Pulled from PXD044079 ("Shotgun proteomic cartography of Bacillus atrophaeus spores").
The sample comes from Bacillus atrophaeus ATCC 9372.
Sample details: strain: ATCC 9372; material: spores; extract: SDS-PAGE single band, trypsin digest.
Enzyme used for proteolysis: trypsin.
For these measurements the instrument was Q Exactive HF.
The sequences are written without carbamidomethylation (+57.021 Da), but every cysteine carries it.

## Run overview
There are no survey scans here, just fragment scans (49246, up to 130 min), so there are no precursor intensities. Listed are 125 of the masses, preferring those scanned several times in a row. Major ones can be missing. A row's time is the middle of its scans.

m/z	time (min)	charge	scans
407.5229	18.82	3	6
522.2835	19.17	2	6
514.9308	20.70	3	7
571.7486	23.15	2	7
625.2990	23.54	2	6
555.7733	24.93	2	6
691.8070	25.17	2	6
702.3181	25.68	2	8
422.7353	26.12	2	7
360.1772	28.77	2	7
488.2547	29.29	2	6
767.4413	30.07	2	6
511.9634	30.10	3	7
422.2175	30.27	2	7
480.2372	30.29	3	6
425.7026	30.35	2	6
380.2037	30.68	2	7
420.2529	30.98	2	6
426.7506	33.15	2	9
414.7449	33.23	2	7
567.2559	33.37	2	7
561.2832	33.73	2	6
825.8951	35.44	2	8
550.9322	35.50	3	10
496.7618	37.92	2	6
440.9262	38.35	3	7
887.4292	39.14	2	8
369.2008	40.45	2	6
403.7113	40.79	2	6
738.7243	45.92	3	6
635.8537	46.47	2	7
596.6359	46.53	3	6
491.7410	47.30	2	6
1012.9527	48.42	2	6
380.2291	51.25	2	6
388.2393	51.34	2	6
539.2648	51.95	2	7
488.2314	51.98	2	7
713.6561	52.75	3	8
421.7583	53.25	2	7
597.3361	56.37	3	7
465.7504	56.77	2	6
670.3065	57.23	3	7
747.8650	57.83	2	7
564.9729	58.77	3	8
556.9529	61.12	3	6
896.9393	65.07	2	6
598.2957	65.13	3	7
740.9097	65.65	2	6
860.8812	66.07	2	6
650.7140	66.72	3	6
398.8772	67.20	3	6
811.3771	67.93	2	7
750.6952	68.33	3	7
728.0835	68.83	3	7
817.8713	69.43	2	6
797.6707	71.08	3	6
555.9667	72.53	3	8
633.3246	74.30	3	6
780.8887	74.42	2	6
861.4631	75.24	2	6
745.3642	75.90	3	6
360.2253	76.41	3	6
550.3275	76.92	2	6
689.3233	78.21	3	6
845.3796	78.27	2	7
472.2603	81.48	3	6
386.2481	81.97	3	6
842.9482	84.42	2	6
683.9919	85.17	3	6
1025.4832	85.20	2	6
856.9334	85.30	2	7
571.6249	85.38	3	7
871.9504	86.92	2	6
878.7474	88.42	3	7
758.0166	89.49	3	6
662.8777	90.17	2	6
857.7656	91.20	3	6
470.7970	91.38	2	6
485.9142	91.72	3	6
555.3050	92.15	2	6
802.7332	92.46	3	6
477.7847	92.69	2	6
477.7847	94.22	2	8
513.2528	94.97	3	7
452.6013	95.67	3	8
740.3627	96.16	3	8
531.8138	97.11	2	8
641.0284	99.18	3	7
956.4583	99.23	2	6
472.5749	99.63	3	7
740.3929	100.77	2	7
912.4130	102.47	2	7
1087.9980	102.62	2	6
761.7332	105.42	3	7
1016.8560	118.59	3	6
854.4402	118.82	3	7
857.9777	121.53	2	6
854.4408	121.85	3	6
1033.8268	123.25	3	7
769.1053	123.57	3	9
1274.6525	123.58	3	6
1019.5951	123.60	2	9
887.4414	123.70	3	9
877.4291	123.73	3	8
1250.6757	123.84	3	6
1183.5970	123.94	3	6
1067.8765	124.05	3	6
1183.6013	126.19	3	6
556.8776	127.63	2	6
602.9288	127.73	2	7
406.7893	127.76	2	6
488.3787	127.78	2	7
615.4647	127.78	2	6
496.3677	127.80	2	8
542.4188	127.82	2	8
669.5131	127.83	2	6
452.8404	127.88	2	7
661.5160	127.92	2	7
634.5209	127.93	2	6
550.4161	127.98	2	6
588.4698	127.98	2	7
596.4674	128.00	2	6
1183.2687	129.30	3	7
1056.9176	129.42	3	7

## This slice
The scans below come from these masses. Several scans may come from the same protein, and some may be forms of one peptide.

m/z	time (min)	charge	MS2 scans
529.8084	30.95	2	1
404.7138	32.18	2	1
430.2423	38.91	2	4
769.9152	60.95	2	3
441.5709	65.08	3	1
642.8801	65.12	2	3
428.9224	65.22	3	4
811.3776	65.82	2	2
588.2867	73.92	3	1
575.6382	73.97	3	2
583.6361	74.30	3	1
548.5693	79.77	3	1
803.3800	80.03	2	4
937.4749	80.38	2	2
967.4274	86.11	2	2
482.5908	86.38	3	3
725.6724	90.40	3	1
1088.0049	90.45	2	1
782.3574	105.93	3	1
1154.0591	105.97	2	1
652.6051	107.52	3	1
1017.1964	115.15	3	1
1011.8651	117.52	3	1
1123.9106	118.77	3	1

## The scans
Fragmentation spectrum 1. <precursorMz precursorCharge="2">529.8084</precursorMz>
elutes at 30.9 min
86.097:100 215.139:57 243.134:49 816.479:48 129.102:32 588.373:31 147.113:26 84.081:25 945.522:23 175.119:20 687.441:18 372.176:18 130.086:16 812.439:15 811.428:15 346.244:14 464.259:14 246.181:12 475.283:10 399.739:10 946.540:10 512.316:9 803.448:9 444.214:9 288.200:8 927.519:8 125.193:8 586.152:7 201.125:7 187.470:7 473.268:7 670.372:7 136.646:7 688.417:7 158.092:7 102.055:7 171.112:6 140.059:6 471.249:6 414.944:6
Fragment ions: 84.081 imm. K-NH3 | 86.097 imm. L/I | 102.055 imm. E | 129.102 y1-H2O | 130.086 y1-NH3 | 147.113 y1 | 201.125 y2-NH3 | 215.139 a2 | 243.134 b2 | 346.244 y3 | 372.176 b3 | 399.739 y7-H2O++ | 464.259 y8-H2O++ | 471.249 b4 | 473.268 y8++ | 475.283 y4 | 588.373 y5 | 687.441 y6 | 816.479 y7 | 927.519 y8-H2O | 945.522 y8
Ranking:
#1 IEEVIEKAK (99%)

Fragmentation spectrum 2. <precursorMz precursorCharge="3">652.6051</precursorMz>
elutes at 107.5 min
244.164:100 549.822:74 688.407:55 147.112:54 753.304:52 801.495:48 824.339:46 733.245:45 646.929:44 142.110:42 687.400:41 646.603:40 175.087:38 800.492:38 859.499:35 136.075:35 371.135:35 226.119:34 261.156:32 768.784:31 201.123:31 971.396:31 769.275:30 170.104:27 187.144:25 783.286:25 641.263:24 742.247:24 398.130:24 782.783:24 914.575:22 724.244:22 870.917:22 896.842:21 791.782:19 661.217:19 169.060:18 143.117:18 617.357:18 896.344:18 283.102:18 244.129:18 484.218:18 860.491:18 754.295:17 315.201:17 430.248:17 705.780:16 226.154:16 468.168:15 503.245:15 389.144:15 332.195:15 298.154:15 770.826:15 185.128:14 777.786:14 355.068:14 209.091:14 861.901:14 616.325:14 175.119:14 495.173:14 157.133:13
Fragment ions: 136.075 imm. Y | 147.112 y1 | 169.060 b2-H2O | 244.129 y2-NH3 | 261.156 y2 | 283.102 b3-H2O | 398.130 b4-H2O | 617.357 y6 | 646.603 parent-H2O+++ | 646.929 parent-NH3+++ | 705.780 y12-NH3++ | 770.826 y13++
Ranking:
#1 EGNDLFYEMSDSGVINK with a calcium ion in place of two protons (+37.947 Da) (unlocalised) (40%)
#2 anything else (60%)

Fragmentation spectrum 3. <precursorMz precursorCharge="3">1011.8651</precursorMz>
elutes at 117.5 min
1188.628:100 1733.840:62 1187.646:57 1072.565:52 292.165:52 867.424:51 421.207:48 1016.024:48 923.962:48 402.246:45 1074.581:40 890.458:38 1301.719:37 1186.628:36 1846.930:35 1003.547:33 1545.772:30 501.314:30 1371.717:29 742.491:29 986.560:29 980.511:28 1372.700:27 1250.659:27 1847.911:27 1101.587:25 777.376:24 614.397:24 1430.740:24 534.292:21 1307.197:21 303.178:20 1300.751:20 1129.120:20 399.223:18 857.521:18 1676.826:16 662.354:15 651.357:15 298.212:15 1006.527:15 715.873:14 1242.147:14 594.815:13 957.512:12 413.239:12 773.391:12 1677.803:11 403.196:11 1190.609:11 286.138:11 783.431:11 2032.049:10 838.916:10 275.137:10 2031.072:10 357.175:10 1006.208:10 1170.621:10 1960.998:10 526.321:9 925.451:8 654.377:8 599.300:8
Fragment ions: 275.137 b2-NH3 | 292.165 b2 | 298.212 IIA internal | 303.178 y2 | 357.175 LQD internal | 402.246 y3 | 403.196 b3-H2O | 413.239 DIIA internal | 421.207 b3 | 501.314 y4 | 534.292 b4 | 594.815 y10++ | 614.397 y5 | 651.357 y11++ | 662.354 b5 | 715.873 y12++ | 742.491 y6 | 773.391 y13++ | 777.376 b6 | 838.916 y14++ | 857.521 y7 | 867.424 y15++ | 890.458 b7 | 923.962 y16++ | 957.512 y25+++ | 980.511 y17++ | 986.560 y8 | 1003.547 b8 | 1016.024 y18++ | 1072.565 y19++ | 1074.581 b9 | 1101.587 y9 | 1129.120 y20++ | 1186.628 y21++ | 1188.628 y10 | 1242.147 y22-NH3++ | 1250.659 y22++ | 1300.751 b11 | 1301.719 y11 | 1307.197 y23++ | 1371.717 y24++ | 1430.740 y12 | 1545.772 y13 | 1676.826 y14 | 1733.840 y15 | 1846.930 y16 | 2031.072 y18
Ranking:
#1 YKELQDIIAILGMDELSDEDKLVVQR (99%)

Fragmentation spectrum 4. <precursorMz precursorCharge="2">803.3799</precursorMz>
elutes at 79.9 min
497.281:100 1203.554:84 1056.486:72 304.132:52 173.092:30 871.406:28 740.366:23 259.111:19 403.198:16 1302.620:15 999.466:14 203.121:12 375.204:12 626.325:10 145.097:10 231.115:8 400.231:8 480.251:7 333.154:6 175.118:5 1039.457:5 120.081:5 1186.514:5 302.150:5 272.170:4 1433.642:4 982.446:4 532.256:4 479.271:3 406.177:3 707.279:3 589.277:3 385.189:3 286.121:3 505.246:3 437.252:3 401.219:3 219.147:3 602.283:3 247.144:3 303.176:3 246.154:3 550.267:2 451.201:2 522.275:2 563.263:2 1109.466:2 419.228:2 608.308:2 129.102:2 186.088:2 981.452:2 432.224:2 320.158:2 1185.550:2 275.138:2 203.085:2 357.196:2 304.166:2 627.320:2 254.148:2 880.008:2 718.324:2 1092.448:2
Fragment ions: 120.081 imm. F | 145.097 a2 | 173.092 b2 | 175.118 y1 | 186.088 GQ internal | 203.085 AM internal | 203.121 MV-CO internal | 219.147 VF-CO internal | 231.115 MV internal | 246.154 y2 | 247.144 VF internal | 286.121 b3-H2O | 302.150 AMV internal | 303.176 y3 | 304.132 b3 | 304.166 VFG internal | 333.154 FGQ internal | 375.204 a4 | 385.189 b4-H2O | 400.231 y4 | 403.198 b4 | 432.224 VFGQ internal | 480.251 y5-NH3 | 497.281 y5 | 522.275 a5 | 532.256 b5-H2O | 550.267 b5 | 589.277 b6-H2O | 602.283 y11++ | 608.308 y6-H2O | 626.325 y6 | 718.324 b7-NH3 | 740.366 y7 | 871.406 y8 | 981.452 y9-H2O | 982.446 y9-NH3 | 999.466 y9 | 1039.457 y10-NH3 | 1056.486 y10 | 1092.448 b10-NH3 | 1109.466 b10 | 1185.550 y11-H2O | 1203.554 y11 | 1302.620 y12
Ranking:
#1 TAMVFGQMNEPPGAR (99%)

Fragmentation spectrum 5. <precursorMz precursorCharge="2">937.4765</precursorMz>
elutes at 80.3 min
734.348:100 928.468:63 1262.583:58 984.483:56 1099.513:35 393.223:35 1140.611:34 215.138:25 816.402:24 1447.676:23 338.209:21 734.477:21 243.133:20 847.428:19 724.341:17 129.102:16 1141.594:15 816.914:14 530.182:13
Fragment ions: 215.138 a2 | 243.133 b2 | 338.209 b3-H2O | 393.223 y3 | 724.341 y12++ | 734.348 y6 | 816.402 y14++ | 847.428 y7 | 928.468 parent-H2O++ | 984.483 y8 | 1099.513 y9 | 1140.611 b10 | 1262.583 y10 | 1447.676 y12
Ranking:
#1 EILAGKYDHLPEDAFR (99%)

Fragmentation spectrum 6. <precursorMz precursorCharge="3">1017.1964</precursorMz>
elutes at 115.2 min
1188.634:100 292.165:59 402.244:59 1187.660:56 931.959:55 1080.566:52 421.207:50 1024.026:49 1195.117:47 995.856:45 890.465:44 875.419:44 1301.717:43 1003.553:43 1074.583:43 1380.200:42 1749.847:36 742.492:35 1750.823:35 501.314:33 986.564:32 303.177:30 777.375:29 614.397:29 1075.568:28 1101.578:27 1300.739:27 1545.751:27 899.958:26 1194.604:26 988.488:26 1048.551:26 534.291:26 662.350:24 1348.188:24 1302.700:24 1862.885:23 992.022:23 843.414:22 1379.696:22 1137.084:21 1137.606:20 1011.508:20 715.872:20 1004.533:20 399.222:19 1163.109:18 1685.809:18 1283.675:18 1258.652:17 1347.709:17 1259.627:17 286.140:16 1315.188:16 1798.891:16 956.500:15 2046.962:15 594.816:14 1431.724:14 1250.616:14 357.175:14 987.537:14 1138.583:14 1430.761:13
Relative to scan 3, this peptide measures about 15.99 Da heavier. Recurring here: scan 3's y8, y9, y10, y10++, y11, y12, y12++ and y13. Moved by the same mass, divided by the ion's charge: scan 3's y15 to 1749.847, y15++ to 875.419, y16 to 1862.885, y16++ to 931.959, y17++ to 988.488.
Fragment ions: 292.165 b2 | 303.177 y2 | 357.175 LQD internal | 402.244 y3 | 421.207 b3 | 501.314 y4 | 534.291 b4 | 594.816 y10++ | 614.397 y5 | 662.350 b5 | 715.872 y12++ | 742.492 y6 | 777.375 b6 | 843.414 y15-CH4SO++ | 875.419 y15++ | 890.465 b7 | 899.958 y16-CH4SO++ | 931.959 y16++ | 956.500 y17-CH4SO++ | 986.564 y8 | 988.488 y17++ | 992.022 y18-CH4SO++ | 995.856 parent-CH4SO+++ | 1003.553 b8 | 1011.508 parent-NH3+++ | 1024.026 y18++ | 1074.583 b9 | 1080.566 y19++ | 1101.578 y9 | 1187.660 b10 | 1188.634 y10 | 1194.604 y21++ | 1258.652 y22++ | 1283.675 y11-H2O | 1300.739 b11 | 1301.717 y11 | 1315.188 y23++ | 1347.709 y24-CH4SO++ | 1379.696 y24++ | 1380.200 y24++ 13C | 1430.761 y12 | 1545.751 y13 | 1749.847 y15 | 1862.885 y16 | 2046.962 b18-NH3
Ranking:
#1 YKELQDIIAILGM(ox)DELSDEDKLVVQR (99%)

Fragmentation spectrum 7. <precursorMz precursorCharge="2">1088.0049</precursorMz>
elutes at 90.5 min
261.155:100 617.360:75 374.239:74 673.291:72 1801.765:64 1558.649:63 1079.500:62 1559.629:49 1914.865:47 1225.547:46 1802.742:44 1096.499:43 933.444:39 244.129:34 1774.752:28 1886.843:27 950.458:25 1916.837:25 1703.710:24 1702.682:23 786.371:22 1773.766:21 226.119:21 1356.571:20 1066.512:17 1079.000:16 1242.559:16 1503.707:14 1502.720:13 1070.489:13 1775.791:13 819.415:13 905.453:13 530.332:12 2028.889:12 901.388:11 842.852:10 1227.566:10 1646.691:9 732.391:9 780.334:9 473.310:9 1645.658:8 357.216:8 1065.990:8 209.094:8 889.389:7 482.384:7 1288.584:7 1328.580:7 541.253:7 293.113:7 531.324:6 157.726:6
Fragment ions: 244.129 y2-NH3 | 261.155 y2 | 293.113 YE internal | 357.216 y3-NH3 | 374.239 y3 | 473.310 y4 | 530.332 y5 | 617.360 y6 | 673.291 b6 | 732.391 y7 | 786.371 b7 | 819.415 y8 | 842.852 b15-H2O++ | 901.388 b16++ | 933.444 b8 | 950.458 y9 | 1079.000 parent-H2O++ | 1079.500 y10 | 1096.499 b9 | 1225.547 b10 | 1242.559 y11 | 1356.571 b11 | 1502.720 y13 | 1558.649 b13 | 1645.658 b14 | 1702.682 b15 | 1773.766 a16 | 1801.765 b16 | 1886.843 a17 | 1914.865 b17 | 2028.889 b18
Ranking:
#1 TREGNDLFYEMSDSGVINK (99%)

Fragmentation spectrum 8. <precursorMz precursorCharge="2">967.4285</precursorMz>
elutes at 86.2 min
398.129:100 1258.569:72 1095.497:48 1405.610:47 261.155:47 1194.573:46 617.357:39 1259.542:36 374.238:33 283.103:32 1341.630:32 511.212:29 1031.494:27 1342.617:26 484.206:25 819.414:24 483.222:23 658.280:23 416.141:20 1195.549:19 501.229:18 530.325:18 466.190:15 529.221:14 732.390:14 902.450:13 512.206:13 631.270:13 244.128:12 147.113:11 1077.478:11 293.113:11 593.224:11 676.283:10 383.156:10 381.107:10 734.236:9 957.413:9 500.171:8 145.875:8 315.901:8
Against scan 7, the neutral mass is about 241.15 Da lighter. Shared peaks include scan 7's y2, y3, y5, y6, y7 and y8.
Fragment ions: 147.113 y1 | 244.128 y2-NH3 | 261.155 y2 | 283.103 b3-H2O | 293.113 YE internal | 374.238 y3 | 398.129 b4-H2O | 416.141 b4 | 501.229 a5 | 511.212 b5-H2O | 512.206 b5-NH3 | 529.221 b5 | 530.325 y5 | 617.357 y6 | 658.280 b6-H2O | 676.283 b6 | 732.390 y7 | 819.414 y8 | 902.450 y9-CH4SO | 1031.494 y10-CH4SO | 1077.478 y10-H2O | 1095.497 y10 | 1258.569 y11 | 1341.630 y12-CH4SO | 1405.610 y12
Ranking:
#1 EGNDLFYEM(ox)SDSGVINK (99%)

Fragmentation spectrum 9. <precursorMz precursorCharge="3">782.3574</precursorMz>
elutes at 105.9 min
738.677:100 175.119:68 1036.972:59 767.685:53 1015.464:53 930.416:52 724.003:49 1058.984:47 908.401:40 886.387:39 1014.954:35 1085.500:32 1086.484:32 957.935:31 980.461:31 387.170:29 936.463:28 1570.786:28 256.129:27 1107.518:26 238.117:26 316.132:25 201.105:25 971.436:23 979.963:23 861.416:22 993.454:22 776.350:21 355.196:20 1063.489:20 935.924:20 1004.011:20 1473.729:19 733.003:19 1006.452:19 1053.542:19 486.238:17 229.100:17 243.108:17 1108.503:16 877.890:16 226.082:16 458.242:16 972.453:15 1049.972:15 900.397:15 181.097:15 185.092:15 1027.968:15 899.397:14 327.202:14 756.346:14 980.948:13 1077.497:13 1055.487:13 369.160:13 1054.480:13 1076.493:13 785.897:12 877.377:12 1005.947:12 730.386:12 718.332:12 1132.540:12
Fragment ions: 175.119 y1 | 201.105 a2 | 229.100 b2 | 238.117 PSA-H2O internal | 256.129 PSA internal | 316.132 b3 | 355.196 PSAV internal | 369.160 b4-H2O | 387.170 b4 | 458.242 a5 | 486.238 b5 | 730.386 y6 | 738.677 y20+++ | 756.346 y13++ | 776.350 parent-H2O+++ | 861.416 y7 | 930.416 y16++ | 971.436 y17-NH3++ | 1015.464 y18++ | 1049.972 y19-H2O++ | 1058.984 y19++ | 1107.518 y20++
Ranking:
#1 MPSAVGYQPTLATEMGQLQER, carrying a calcium ion in place of two protons (+37.947 Da) at an undetermined site (40%)
#2 anything else (60%)

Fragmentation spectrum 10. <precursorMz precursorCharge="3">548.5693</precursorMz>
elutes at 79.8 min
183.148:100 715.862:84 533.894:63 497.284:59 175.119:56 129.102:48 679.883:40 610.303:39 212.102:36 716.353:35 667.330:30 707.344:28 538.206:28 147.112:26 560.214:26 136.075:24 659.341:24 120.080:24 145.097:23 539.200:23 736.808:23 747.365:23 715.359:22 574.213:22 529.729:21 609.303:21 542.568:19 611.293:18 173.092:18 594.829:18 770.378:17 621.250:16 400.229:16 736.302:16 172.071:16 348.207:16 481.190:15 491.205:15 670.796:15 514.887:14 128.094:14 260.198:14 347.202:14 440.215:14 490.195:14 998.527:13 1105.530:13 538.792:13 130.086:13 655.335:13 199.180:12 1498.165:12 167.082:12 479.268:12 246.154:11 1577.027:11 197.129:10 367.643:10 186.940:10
Compared with scan 4, this peptide measures about 37.94 Da heavier. Shared peaks include that scan's b2, y1, y2, y4 and y5. Shifted by that mass, divided by the ion's charge: scan 4's y11++ to 621.250.
Fragment ions: 120.080 imm. F | 145.097 a2 | 173.092 b2 | 175.119 y1 | 246.154 y2 | 400.229 y4 | 491.205 y13+++ | 497.284 y5 | 514.887 y14+++ | 539.200 y10-NH3++ | 542.568 parent-H2O+++ | 621.250 y11++ | 670.796 y12++ | 736.302 y13++ | 736.808 y13++ 13C
Ranking:
#1 TAMVFGQMNEPPGAR, carrying a calcium ion in place of two protons (+37.947 Da) at an undetermined site (90%)

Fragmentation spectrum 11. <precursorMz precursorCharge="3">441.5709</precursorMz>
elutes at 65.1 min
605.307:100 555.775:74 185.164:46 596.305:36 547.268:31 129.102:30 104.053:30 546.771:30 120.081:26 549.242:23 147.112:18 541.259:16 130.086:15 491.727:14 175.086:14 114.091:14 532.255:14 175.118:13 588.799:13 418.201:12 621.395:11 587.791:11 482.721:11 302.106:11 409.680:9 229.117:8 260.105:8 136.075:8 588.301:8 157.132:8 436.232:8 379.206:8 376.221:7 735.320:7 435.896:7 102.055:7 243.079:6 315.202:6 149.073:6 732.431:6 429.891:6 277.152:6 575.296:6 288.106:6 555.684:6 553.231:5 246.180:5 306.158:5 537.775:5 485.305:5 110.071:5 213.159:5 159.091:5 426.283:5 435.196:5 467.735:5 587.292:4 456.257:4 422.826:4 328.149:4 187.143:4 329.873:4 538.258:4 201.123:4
Fragment ions: 102.055 imm. E | 129.102 y1-H2O | 130.086 y1-NH3 | 147.112 y1 | 185.164 a2 | 201.123 EV-CO internal | 213.159 b2 | 229.117 EV internal | 418.201 b7++ | 426.283 b4 | 435.896 parent-NH3+++ | 436.232 parent-NH3+++ 13C | 467.735 b8++ | 546.771 y9-H2O++ | 547.268 y9-H2O++ 13C | 555.775 y9++ | 588.799 b10++ | 596.305 y10-H2O++ | 605.307 y10++
Ranking:
#1 LVGRIEEVIEK and a calcium ion in place of two protons (+37.947 Da), position not fixed by the fragments (90%)

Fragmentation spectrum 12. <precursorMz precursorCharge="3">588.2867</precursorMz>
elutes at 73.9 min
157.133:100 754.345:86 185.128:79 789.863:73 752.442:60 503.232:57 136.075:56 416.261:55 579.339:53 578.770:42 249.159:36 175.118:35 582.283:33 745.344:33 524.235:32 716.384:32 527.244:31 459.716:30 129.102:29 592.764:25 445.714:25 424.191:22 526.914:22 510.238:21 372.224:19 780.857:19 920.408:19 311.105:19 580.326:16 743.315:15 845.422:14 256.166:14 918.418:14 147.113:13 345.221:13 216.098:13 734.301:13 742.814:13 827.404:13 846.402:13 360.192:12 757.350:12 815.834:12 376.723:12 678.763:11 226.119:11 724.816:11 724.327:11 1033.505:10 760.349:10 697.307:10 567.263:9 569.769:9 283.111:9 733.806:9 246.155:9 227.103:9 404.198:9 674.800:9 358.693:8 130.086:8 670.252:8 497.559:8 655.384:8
Fragment ions: 136.075 imm. Y | 157.133 a2 | 175.118 y1 | 185.128 b2 | 246.155 y2 | 256.166 b3 | 345.221 y3 | 358.693 y6++ | 416.261 y4 | 503.232 y13+++ | 526.914 y14+++ | 527.244 y14+++ 13C | 582.283 parent-H2O+++ | 592.764 b11++ | 697.307 y12-NH3++ | 716.384 y6 | 745.344 y13-H2O++ | 754.345 y13++ | 780.857 y14-H2O++ | 789.863 y14++ | 827.404 y7-H2O | 845.422 y7 | 846.402 y15++ | 918.418 b9
Ranking:
#1 ALAPEIVGEEHYAVAR plus a calcium ion in place of two protons (+37.947 Da), site not determined (90%)

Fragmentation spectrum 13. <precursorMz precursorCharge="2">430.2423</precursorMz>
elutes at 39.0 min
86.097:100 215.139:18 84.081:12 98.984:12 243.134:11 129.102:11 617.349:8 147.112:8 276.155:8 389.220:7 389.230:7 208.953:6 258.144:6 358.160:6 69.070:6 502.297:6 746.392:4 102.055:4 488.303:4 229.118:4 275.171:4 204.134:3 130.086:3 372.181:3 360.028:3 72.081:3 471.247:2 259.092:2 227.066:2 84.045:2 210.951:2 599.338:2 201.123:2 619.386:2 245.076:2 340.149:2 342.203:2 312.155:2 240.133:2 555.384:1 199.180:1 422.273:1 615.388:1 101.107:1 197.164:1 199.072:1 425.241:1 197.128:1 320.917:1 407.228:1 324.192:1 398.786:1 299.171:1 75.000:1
Compared with scan 1, this peptide measures about 199.13 Da lighter. The peaks in common include scan 1's b2, b4 and y1. Shifted by that mass: scan 1's y4 to 276.155 (y2 here), y6 to 488.303 (y4 here), y7 to 617.349 (y5 here), y8 to 746.392 (y6 here).
Fragment ions: 72.081 imm. V | 84.045 imm. E-H2O | 84.081 imm. K-NH3 | 86.097 imm. L/I | 101.107 imm. K | 102.055 imm. E | 129.102 y1-H2O | 130.086 y1-NH3 | 147.112 y1 | 201.123 EV-CO internal | 215.139 a2 | 229.118 EV internal | 243.134 b2 | 258.144 y2-H2O | 259.092 EE internal | 276.155 y2 | 324.192 EVI-H2O internal | 340.149 EEV-H2O internal | 342.203 EVI internal | 358.160 EEV internal | 471.247 b4 | 488.303 y4 | 599.338 y5-H2O | 617.349 y5 | 746.392 y6
Ranking:
#1 IEEVIEK (99%)

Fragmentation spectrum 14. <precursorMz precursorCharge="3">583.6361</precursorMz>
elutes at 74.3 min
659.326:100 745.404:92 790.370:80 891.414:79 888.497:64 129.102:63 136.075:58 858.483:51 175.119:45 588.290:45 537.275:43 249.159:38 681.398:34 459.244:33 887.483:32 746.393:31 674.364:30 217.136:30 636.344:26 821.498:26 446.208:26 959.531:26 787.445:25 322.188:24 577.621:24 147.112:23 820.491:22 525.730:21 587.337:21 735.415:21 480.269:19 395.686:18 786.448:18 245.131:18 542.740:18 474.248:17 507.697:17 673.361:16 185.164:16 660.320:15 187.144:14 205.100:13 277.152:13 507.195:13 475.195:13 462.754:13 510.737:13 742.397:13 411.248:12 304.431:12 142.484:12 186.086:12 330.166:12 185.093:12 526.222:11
Fragment ions: 175.119 y1 | 322.188 y2 | 330.166 y5++ | 395.686 y6++ | 446.208 y7++ | 459.244 y3 | 474.248 b4 | 480.269 b9++ | 537.275 b10-NH3++ | 587.337 b5 | 588.290 y4 | 659.326 y5 | 681.398 b7-CH4SO | 745.404 b7 | 790.370 y6 | 858.483 b8 | 891.414 y7 | 959.531 b9
Ranking:
#1 M(ox)RVALTGLTMAEHFR (99%)

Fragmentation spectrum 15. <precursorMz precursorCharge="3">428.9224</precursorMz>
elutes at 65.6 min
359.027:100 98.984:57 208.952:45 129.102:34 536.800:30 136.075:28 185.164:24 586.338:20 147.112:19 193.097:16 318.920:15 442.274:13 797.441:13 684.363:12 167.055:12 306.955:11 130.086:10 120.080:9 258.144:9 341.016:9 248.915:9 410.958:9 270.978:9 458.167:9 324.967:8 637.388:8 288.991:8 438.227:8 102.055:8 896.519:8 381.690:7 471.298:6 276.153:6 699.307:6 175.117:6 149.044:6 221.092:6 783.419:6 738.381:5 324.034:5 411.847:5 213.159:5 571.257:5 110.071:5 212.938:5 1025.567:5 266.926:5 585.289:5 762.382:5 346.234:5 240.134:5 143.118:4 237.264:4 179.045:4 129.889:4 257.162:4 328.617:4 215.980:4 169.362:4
Compared with scan 11, this peptide measures about 37.95 Da lighter. Recurring here: scan 11's b2 and y1. Shifted by that mass, divided by the ion's charge: scan 11's y9++ to 536.800, y10++ to 586.338.
Fragment ions: 102.055 imm. E | 129.102 y1-H2O | 130.086 y1-NH3 | 147.112 y1 | 185.164 a2 | 213.159 b2 | 258.144 y2-H2O | 276.153 y2 | 536.800 y9++ | 586.338 y10++ | 797.441 b7 | 896.519 b8
Ranking:
#1 LVGRIEEVIEK (99%)

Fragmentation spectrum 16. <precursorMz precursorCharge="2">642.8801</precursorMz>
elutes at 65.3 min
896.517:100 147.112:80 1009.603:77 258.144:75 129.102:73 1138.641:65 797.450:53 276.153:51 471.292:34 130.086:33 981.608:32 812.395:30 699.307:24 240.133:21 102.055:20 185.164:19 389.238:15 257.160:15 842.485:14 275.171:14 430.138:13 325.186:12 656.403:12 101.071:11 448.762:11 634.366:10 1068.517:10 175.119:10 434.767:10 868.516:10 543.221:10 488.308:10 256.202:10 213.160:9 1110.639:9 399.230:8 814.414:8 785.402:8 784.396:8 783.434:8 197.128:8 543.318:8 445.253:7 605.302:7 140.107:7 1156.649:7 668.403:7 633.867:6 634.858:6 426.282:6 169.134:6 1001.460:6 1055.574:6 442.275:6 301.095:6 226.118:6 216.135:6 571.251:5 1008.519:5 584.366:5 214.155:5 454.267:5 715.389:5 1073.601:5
Same neutral mass as scan 15, in a different charge state and at about the same time. Recurring here: scan 15's b2, b7, b8, y1 and y2.
Fragment ions: 102.055 imm. E | 129.102 y1-H2O | 130.086 y1-NH3 | 147.112 y1 | 185.164 a2 | 213.160 b2 | 258.144 y2-H2O | 276.153 y2 | 389.238 y3 | 399.230 b7++ | 426.282 b4 | 448.762 b8++ | 488.308 y4 | 633.867 parent-H2O++ | 634.366 parent-NH3++ | 668.403 b6 | 797.450 b7 | 896.517 b8 | 981.608 a9 | 1009.603 b9 | 1055.574 y9-NH3 | 1138.641 b10
Ranking:
#1 LVGRIEEVIEK (99%)

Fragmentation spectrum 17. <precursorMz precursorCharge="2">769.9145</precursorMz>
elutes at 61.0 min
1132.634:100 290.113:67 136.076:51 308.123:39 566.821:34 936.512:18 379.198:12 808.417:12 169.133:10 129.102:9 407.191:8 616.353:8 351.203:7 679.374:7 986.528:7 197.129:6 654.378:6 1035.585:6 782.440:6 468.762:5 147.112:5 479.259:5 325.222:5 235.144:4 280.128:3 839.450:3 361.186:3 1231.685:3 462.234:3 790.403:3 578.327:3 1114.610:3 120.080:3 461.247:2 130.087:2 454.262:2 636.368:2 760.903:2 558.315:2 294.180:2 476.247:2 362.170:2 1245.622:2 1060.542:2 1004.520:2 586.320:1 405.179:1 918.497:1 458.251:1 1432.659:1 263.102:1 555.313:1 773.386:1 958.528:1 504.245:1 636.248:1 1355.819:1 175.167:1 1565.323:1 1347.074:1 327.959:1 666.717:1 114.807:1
Fragment ions: 120.080 imm. F | 129.102 y1-H2O | 130.087 y1-NH3 | 136.076 imm. Y | 147.112 y1 | 169.133 VP-CO internal | 197.129 VP internal | 280.128 a3 | 290.113 b3-H2O | 294.180 y2 | 308.123 b3 | 325.222 PVK internal | 351.203 y3 | 379.198 a4 | 407.191 b4 | 454.262 PVKE internal | 461.247 y4-H2O | 462.234 y4-NH3 | 468.762 y8++ | 476.247 a5 | 479.259 y4 | 504.245 b5 | 555.313 PVKET internal | 566.821 y10++ | 578.327 y5 | 616.353 y11++ | 654.378 PVKETV internal | 679.374 y6 | 760.903 parent-H2O++ | 790.403 y7-H2O | 808.417 y7 | 918.497 y8-H2O | 936.512 y8 | 1035.585 y9 | 1132.634 y10
Ranking:
#1 GSYVPVKETVQGFK (99%)

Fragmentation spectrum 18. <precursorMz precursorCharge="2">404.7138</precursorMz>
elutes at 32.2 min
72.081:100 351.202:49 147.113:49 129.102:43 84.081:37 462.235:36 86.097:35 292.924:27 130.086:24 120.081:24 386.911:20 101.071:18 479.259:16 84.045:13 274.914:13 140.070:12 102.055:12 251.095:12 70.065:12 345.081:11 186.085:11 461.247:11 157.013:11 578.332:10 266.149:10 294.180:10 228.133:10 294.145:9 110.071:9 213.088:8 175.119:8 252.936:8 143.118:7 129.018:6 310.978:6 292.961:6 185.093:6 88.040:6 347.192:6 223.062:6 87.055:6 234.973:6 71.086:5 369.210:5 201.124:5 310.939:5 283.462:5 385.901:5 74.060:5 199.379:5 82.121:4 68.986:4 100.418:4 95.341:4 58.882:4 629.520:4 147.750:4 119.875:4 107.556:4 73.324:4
Against scan 17, this peptide measures about 730.40 Da lighter. The peaks in common include scan 17's y1, y2, y3, y4 and y5.
Fragment ions: 72.081 imm. V | 74.060 imm. T | 84.045 imm. E-H2O | 84.081 imm. K-NH3 | 101.071 imm. Q | 102.055 a1 | 120.081 imm. F | 129.102 y1-H2O | 130.086 y1-NH3 | 147.113 y1 | 186.085 QG internal | 201.124 TV internal | 213.088 b2-H2O | 228.133 VQ internal | 294.180 y2 | 351.202 y3 | 461.247 y4-H2O | 462.235 y4-NH3 | 479.259 y4 | 578.332 y5
Ranking:
#1 ETVQGFK (98%)

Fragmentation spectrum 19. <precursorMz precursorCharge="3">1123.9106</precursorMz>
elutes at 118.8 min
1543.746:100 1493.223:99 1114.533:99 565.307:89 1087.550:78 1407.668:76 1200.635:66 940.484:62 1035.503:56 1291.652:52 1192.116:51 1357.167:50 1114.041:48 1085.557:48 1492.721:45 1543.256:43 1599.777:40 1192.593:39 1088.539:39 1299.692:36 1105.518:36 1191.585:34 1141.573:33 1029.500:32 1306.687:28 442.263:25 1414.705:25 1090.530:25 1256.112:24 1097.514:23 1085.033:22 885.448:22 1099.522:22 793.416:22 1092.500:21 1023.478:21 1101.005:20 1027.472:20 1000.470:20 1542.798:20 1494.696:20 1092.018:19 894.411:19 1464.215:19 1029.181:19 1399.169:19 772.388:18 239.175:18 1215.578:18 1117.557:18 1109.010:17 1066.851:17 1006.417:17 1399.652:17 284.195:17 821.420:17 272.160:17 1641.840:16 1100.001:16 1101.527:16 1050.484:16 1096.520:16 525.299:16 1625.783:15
Fragment ions: 272.160 LTG internal | 284.195 b3 | 442.263 b5 | 565.307 y4 | 793.416 y6 | 821.420 b15++ | 885.448 b16++ | 940.484 y7 | 1035.503 b19++ | 1085.033 b20++ | 1087.550 y8 | 1114.041 y18-H2O++ | 1117.557 parent-H2O+++ | 1141.573 b21++ | 1191.585 y19++ | 1200.635 y9 | 1256.112 y20++ | 1291.652 y21++ | 1299.692 y10 | 1357.167 y22++ | 1399.169 y23-NH3++ | 1407.668 y23++ | 1414.705 y11 | 1464.215 y24++ | 1492.721 y25++ | 1493.223 y25++ 13C | 1542.798 y12 | 1543.256 y26++ | 1543.746 y26++ 13C | 1599.777 y27++ | 1641.840 b15
Ranking:
#1 VALTGLTMAEHFRDVQGQDVLFFIDNIYR picked at isotope +1 (99%)

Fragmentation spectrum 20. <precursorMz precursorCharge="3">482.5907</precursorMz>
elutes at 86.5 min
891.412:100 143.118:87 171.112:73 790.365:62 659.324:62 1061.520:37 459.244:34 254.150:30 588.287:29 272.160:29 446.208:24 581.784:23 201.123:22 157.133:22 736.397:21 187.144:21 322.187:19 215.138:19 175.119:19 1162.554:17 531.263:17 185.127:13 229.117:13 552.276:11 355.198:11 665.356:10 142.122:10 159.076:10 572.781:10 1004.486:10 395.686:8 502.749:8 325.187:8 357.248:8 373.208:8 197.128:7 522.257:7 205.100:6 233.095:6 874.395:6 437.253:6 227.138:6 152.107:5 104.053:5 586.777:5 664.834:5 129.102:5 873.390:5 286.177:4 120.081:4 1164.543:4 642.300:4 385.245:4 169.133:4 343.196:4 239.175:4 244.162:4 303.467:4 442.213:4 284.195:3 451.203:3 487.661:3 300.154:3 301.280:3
Against scan 14, this peptide measures about 303.14 Da lighter. Shared peaks include scan 14's y2, y3, y4, y5, y6, y6++, y7 and y7++. Moved by the same mass: that scan's b4 to 171.112 (b2 here), b5 to 284.195 (b3 here).
Fragment ions: 104.053 imm. M | 120.081 imm. F | 143.118 a2 | 157.133 AL-CO internal | 159.076 TG internal | 171.112 b2 | 175.119 y1 | 185.127 AL internal | 187.144 LT-CO internal | 197.128 LT-H2O internal | 205.100 TM-CO internal | 215.138 LT internal | 233.095 TM internal | 254.150 LTG-H2O internal | 272.160 LTG internal | 284.195 b3 | 286.177 ALT internal | 322.187 y2 | 343.196 ALTG internal | 357.248 a4 | 373.208 TGLT internal | 385.245 b4 | 395.686 y6++ | 442.213 y3-NH3 | 446.208 y7++ | 459.244 y3 | 502.749 y8++ | 522.257 y9-H2O++ | 531.263 y9++ | 572.781 y10-H2O++ | 581.784 y10++ | 588.287 y4 | 642.300 y5-NH3 | 659.324 y5 | 664.834 y12-H2O++ | 790.365 y6 | 873.390 y7-H2O | 874.395 y7-NH3 | 891.412 y7 | 1004.486 y8 | 1061.520 y9 | 1162.554 y10
Ranking:
#1 VALTGLTMAEHFR (99%)
Likely also present: DLALDYVR, 2+, precursor 482.76. Ions: 229.117 b2 | 300.154 b3 | 437.253 y3 | 552.276 y4 | 665.356 y5 | 736.397 y6

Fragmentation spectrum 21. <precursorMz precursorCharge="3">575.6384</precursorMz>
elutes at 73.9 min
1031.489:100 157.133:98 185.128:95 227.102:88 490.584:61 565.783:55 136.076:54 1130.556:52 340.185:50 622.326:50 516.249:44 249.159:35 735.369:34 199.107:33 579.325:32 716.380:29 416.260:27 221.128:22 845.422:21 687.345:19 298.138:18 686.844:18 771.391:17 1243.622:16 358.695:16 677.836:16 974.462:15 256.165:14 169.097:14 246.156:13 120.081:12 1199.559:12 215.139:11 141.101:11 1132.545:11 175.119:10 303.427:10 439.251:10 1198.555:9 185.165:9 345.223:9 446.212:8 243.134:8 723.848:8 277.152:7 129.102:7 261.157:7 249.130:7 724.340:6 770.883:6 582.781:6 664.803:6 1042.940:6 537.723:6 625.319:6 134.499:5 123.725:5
Compared with scan 12, the neutral mass is about 37.94 Da lighter. Recurring here: scan 12's b3, y1, y2, y3, y4, y6, y6++ and y7. Moved by the same mass, divided by the ion's charge: that scan's y13++ to 735.369, y13+++ to 490.584, y14++ to 770.883.
Fragment ions: 136.076 imm. Y | 141.101 AP-CO internal | 157.133 a2 | 169.097 AP internal | 175.119 y1 | 185.128 b2 | 199.107 PE-CO internal | 215.139 EI-CO internal | 227.102 PE internal | 243.134 EI internal | 246.156 y2 | 256.165 b3 | 298.138 APE internal | 340.185 PEI internal | 345.223 y3 | 358.695 y6++ | 416.260 y4 | 439.251 PEIV internal | 490.584 y13+++ | 516.249 y9++ | 565.783 y10++ | 579.325 y5 | 622.326 y11++ | 625.319 PEIVGE internal | 677.836 y12-H2O++ | 686.844 y12++ | 687.345 y12++ 13C | 716.380 y6 | 735.369 y13++ | 770.883 y14++ | 845.422 y7 | 974.462 y8 | 1031.489 y9 | 1130.556 y10
Ranking:
#1 ALAPEIVGEEHYAVAR (99%)

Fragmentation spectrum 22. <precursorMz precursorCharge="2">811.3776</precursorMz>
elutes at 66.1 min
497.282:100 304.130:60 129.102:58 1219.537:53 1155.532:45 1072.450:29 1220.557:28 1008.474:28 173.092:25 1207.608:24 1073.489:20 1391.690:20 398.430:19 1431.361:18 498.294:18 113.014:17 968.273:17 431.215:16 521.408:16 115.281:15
Against scan 4, this peptide measures about 16.00 Da heavier. The peaks in common include that scan's b2, b3 and y5. Moved by the same mass: scan 4's y11 to 1219.537.
Fragment ions: 173.092 b2 | 304.130 b3 | 497.282 y5 | 1219.537 y11
Ranking:
#1 TAMVFGQM(ox)NEPPGAR (90%)

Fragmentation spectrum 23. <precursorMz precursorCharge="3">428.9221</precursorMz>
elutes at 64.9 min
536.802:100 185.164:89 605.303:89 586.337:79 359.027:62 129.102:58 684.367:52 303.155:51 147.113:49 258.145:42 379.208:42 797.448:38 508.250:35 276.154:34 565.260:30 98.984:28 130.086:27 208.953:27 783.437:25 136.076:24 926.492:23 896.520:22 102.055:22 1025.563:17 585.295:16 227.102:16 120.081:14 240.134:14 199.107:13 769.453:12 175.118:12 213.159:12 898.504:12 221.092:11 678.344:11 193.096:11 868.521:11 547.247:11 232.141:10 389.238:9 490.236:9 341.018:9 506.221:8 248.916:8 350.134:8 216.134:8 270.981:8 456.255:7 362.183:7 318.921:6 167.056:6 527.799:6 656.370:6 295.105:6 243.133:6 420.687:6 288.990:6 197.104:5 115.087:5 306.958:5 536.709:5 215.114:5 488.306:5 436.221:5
The same precursor as scan 15. Shared peaks include scan 15's b2, b7, b8, y1, y2, y9++ and y10++.
Fragment ions: 102.055 imm. E | 129.102 y1-H2O | 130.086 y1-NH3 | 147.113 y1 | 185.164 a2 | 213.159 b2 | 258.145 y2-H2O | 276.154 y2 | 389.238 y3 | 456.255 GRIE internal | 488.306 y4 | 527.799 y9-H2O++ | 536.802 y9++ | 586.337 y10++ | 769.453 a7 | 797.448 b7 | 868.521 a8 | 896.520 b8
Ranking:
#1 LVGRIEEVIEK (99%)
Likely also present: SKGYEIPEFGR, 3+, precursor 428.22. Ions: 175.118 y1 | 216.134 b2 | 232.141 y2 | 379.208 y3 | 436.221 b4 | 508.250 y4 | 565.260 b5 | 605.303 y5 | 678.344 b6

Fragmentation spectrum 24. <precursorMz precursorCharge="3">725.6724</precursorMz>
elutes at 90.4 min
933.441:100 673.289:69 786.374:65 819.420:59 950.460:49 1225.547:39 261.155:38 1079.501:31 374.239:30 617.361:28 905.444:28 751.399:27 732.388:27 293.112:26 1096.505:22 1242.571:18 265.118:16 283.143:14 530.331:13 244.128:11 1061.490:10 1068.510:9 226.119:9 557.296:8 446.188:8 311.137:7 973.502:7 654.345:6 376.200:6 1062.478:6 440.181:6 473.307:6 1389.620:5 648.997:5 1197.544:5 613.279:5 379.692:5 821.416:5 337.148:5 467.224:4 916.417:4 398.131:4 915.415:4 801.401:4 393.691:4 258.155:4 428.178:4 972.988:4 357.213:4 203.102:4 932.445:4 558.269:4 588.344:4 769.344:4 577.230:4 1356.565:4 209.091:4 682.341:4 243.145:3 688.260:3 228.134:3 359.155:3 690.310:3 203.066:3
Same neutral mass as scan 7, at another charge and at about the same time. Recurring here: that scan's y4, y5, y6, y7, y8, y9, y10 and y11.
Fragment ions: 203.066 SD internal | 228.134 IN internal | 243.145 y2-H2O | 244.128 y2-NH3 | 258.155 b2 | 261.155 y2 | 265.118 YE-CO internal | 283.143 FY-CO internal | 293.112 YE internal | 311.137 FY internal | 337.148 b6++ | 357.213 y3-NH3 | 359.155 DSGV internal | 374.239 y3 | 393.691 b7++ | 440.181 FYE internal | 467.224 b8++ | 473.307 y4 | 530.331 y5 | 613.279 b10++ | 617.361 y6 | 673.289 b6 | 732.388 y7 | 769.344 b7-NH3 | 786.374 b7 | 801.401 y8-H2O | 819.420 y8 | 905.444 a8 | 916.417 b8-NH3 | 932.445 y9-H2O | 933.441 b8 | 950.460 y9 | 1061.490 y10-H2O | 1062.478 y10-NH3 | 1068.510 a9 | 1079.501 y10 | 1096.505 b9 | 1197.544 a10 | 1225.547 b10 | 1242.571 y11
Ranking:
#1 TREGNDLFYEMSDSGVINK (99%)

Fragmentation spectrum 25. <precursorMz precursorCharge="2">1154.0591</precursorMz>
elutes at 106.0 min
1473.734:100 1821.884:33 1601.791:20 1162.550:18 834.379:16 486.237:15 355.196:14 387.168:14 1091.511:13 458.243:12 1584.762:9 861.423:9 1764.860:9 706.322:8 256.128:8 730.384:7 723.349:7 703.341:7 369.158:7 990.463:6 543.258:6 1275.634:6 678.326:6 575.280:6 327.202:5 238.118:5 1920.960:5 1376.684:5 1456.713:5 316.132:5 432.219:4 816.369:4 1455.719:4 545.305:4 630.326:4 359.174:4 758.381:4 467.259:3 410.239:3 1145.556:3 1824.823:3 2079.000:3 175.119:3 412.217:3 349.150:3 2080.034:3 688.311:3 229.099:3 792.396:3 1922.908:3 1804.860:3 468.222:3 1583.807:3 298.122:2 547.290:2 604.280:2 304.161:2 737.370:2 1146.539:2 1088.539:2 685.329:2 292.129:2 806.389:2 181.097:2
Fragment ions: 175.119 y1 | 229.099 b2 | 238.118 PSA-H2O internal | 256.128 PSA internal | 292.129 YQ internal | 298.122 b3-H2O | 304.161 y2 | 316.132 b3 | 349.150 GYQ internal | 355.196 PSAV internal | 359.174 a4 | 369.158 b4-H2O | 387.168 b4 | 412.217 PSAVG internal | 432.219 y3 | 458.243 a5 | 468.222 b5-H2O | 486.237 b5 | 543.258 b6 | 545.305 y4 | 575.280 PSAVGY internal | 678.326 a7 | 688.311 b7-H2O | 706.322 b7 | 730.384 y6 | 737.370 y13++ | 792.396 y14-H2O++ | 806.389 a8 | 816.369 b8-H2O | 834.379 b8 | 861.423 y7 | 990.463 y8 | 1088.539 y20++ | 1091.511 y9 | 1145.556 b11 | 1162.550 y10 | 1275.634 y11 | 1376.684 y12 | 1455.719 y13-H2O | 1456.713 y13-NH3 | 1473.734 y13 | 1584.762 y14-NH3 | 1601.791 y14 | 1764.860 y15 | 1804.860 y16-NH3 | 1821.884 y16 | 1920.960 y17 | 2079.000 y19
Ranking:
#1 MPSAVGYQPTLATEMGQLQER (99%)

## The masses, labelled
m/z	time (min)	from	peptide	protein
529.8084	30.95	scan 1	IEEVIEKAK	atpD
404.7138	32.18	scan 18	ETVQGFK	atpD
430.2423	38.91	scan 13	IEEVIEK	atpD
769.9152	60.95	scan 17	GSYVPVKETVQGFK	atpD
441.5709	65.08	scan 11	LVGRIEEVIEK, carrying a calcium ion in place of two protons (+37.947 Da) at an undetermined site	atpD
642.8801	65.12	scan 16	LVGRIEEVIEK	atpD
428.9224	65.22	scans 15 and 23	LVGRIEEVIEK	atpD
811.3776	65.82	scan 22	TAMVFGQM(ox)NEPPGAR	atpD
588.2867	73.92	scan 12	ALAPEIVGEEHYAVAR, carrying a calcium ion in place of two protons (+37.947 Da) at an undetermined site	atpD
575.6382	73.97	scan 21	ALAPEIVGEEHYAVAR	atpD
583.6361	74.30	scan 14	M(ox)RVALTGLTMAEHFR	atpD
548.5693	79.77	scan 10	TAMVFGQMNEPPGAR with a calcium ion in place of two protons (+37.947 Da) (unlocalised)	atpD
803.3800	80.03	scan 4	TAMVFGQMNEPPGAR	atpD
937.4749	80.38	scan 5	EILAGKYDHLPEDAFR	atpD
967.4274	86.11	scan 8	EGNDLFYEM(ox)SDSGVINK	atpD
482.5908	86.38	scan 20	VALTGLTMAEHFR	atpD
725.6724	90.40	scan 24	TREGNDLFYEMSDSGVINK	atpD
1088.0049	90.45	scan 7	TREGNDLFYEMSDSGVINK	atpD
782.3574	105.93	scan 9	MPSAVGYQPTLATEMGQLQER plus a calcium ion in place of two protons (+37.947 Da), site not determined (only a guess)	atpD, if the peptide is right
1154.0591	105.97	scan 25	MPSAVGYQPTLATEMGQLQER	atpD
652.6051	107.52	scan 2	EGNDLFYEMSDSGVINK, carrying a calcium ion in place of two protons (+37.947 Da) at an undetermined site (only a guess)	atpD, if the peptide is right
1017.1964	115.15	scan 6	YKELQDIIAILGM(ox)DELSDEDKLVVQR	atpD
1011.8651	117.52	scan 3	YKELQDIIAILGMDELSDEDKLVVQR	atpD
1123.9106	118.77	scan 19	VALTGLTMAEHFRDVQGQDVLFFIDNIYR picked at isotope +1	atpD

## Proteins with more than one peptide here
- Scans 1, 3, 4, 5, 6, 7, 8, 10, 11, 12, 13, 14, 15, 16, 17, 18, 19, 20, 21, 22, 23, 24 and 25: 15 peptides of ATP synthase subunit beta (atpD, A0ABM5M1Y4). These scans cover residues 192-256, 271-291, 353-368, 377-402 and 425-467 of its 473 residues. Scans 2 and 9 may belong here too.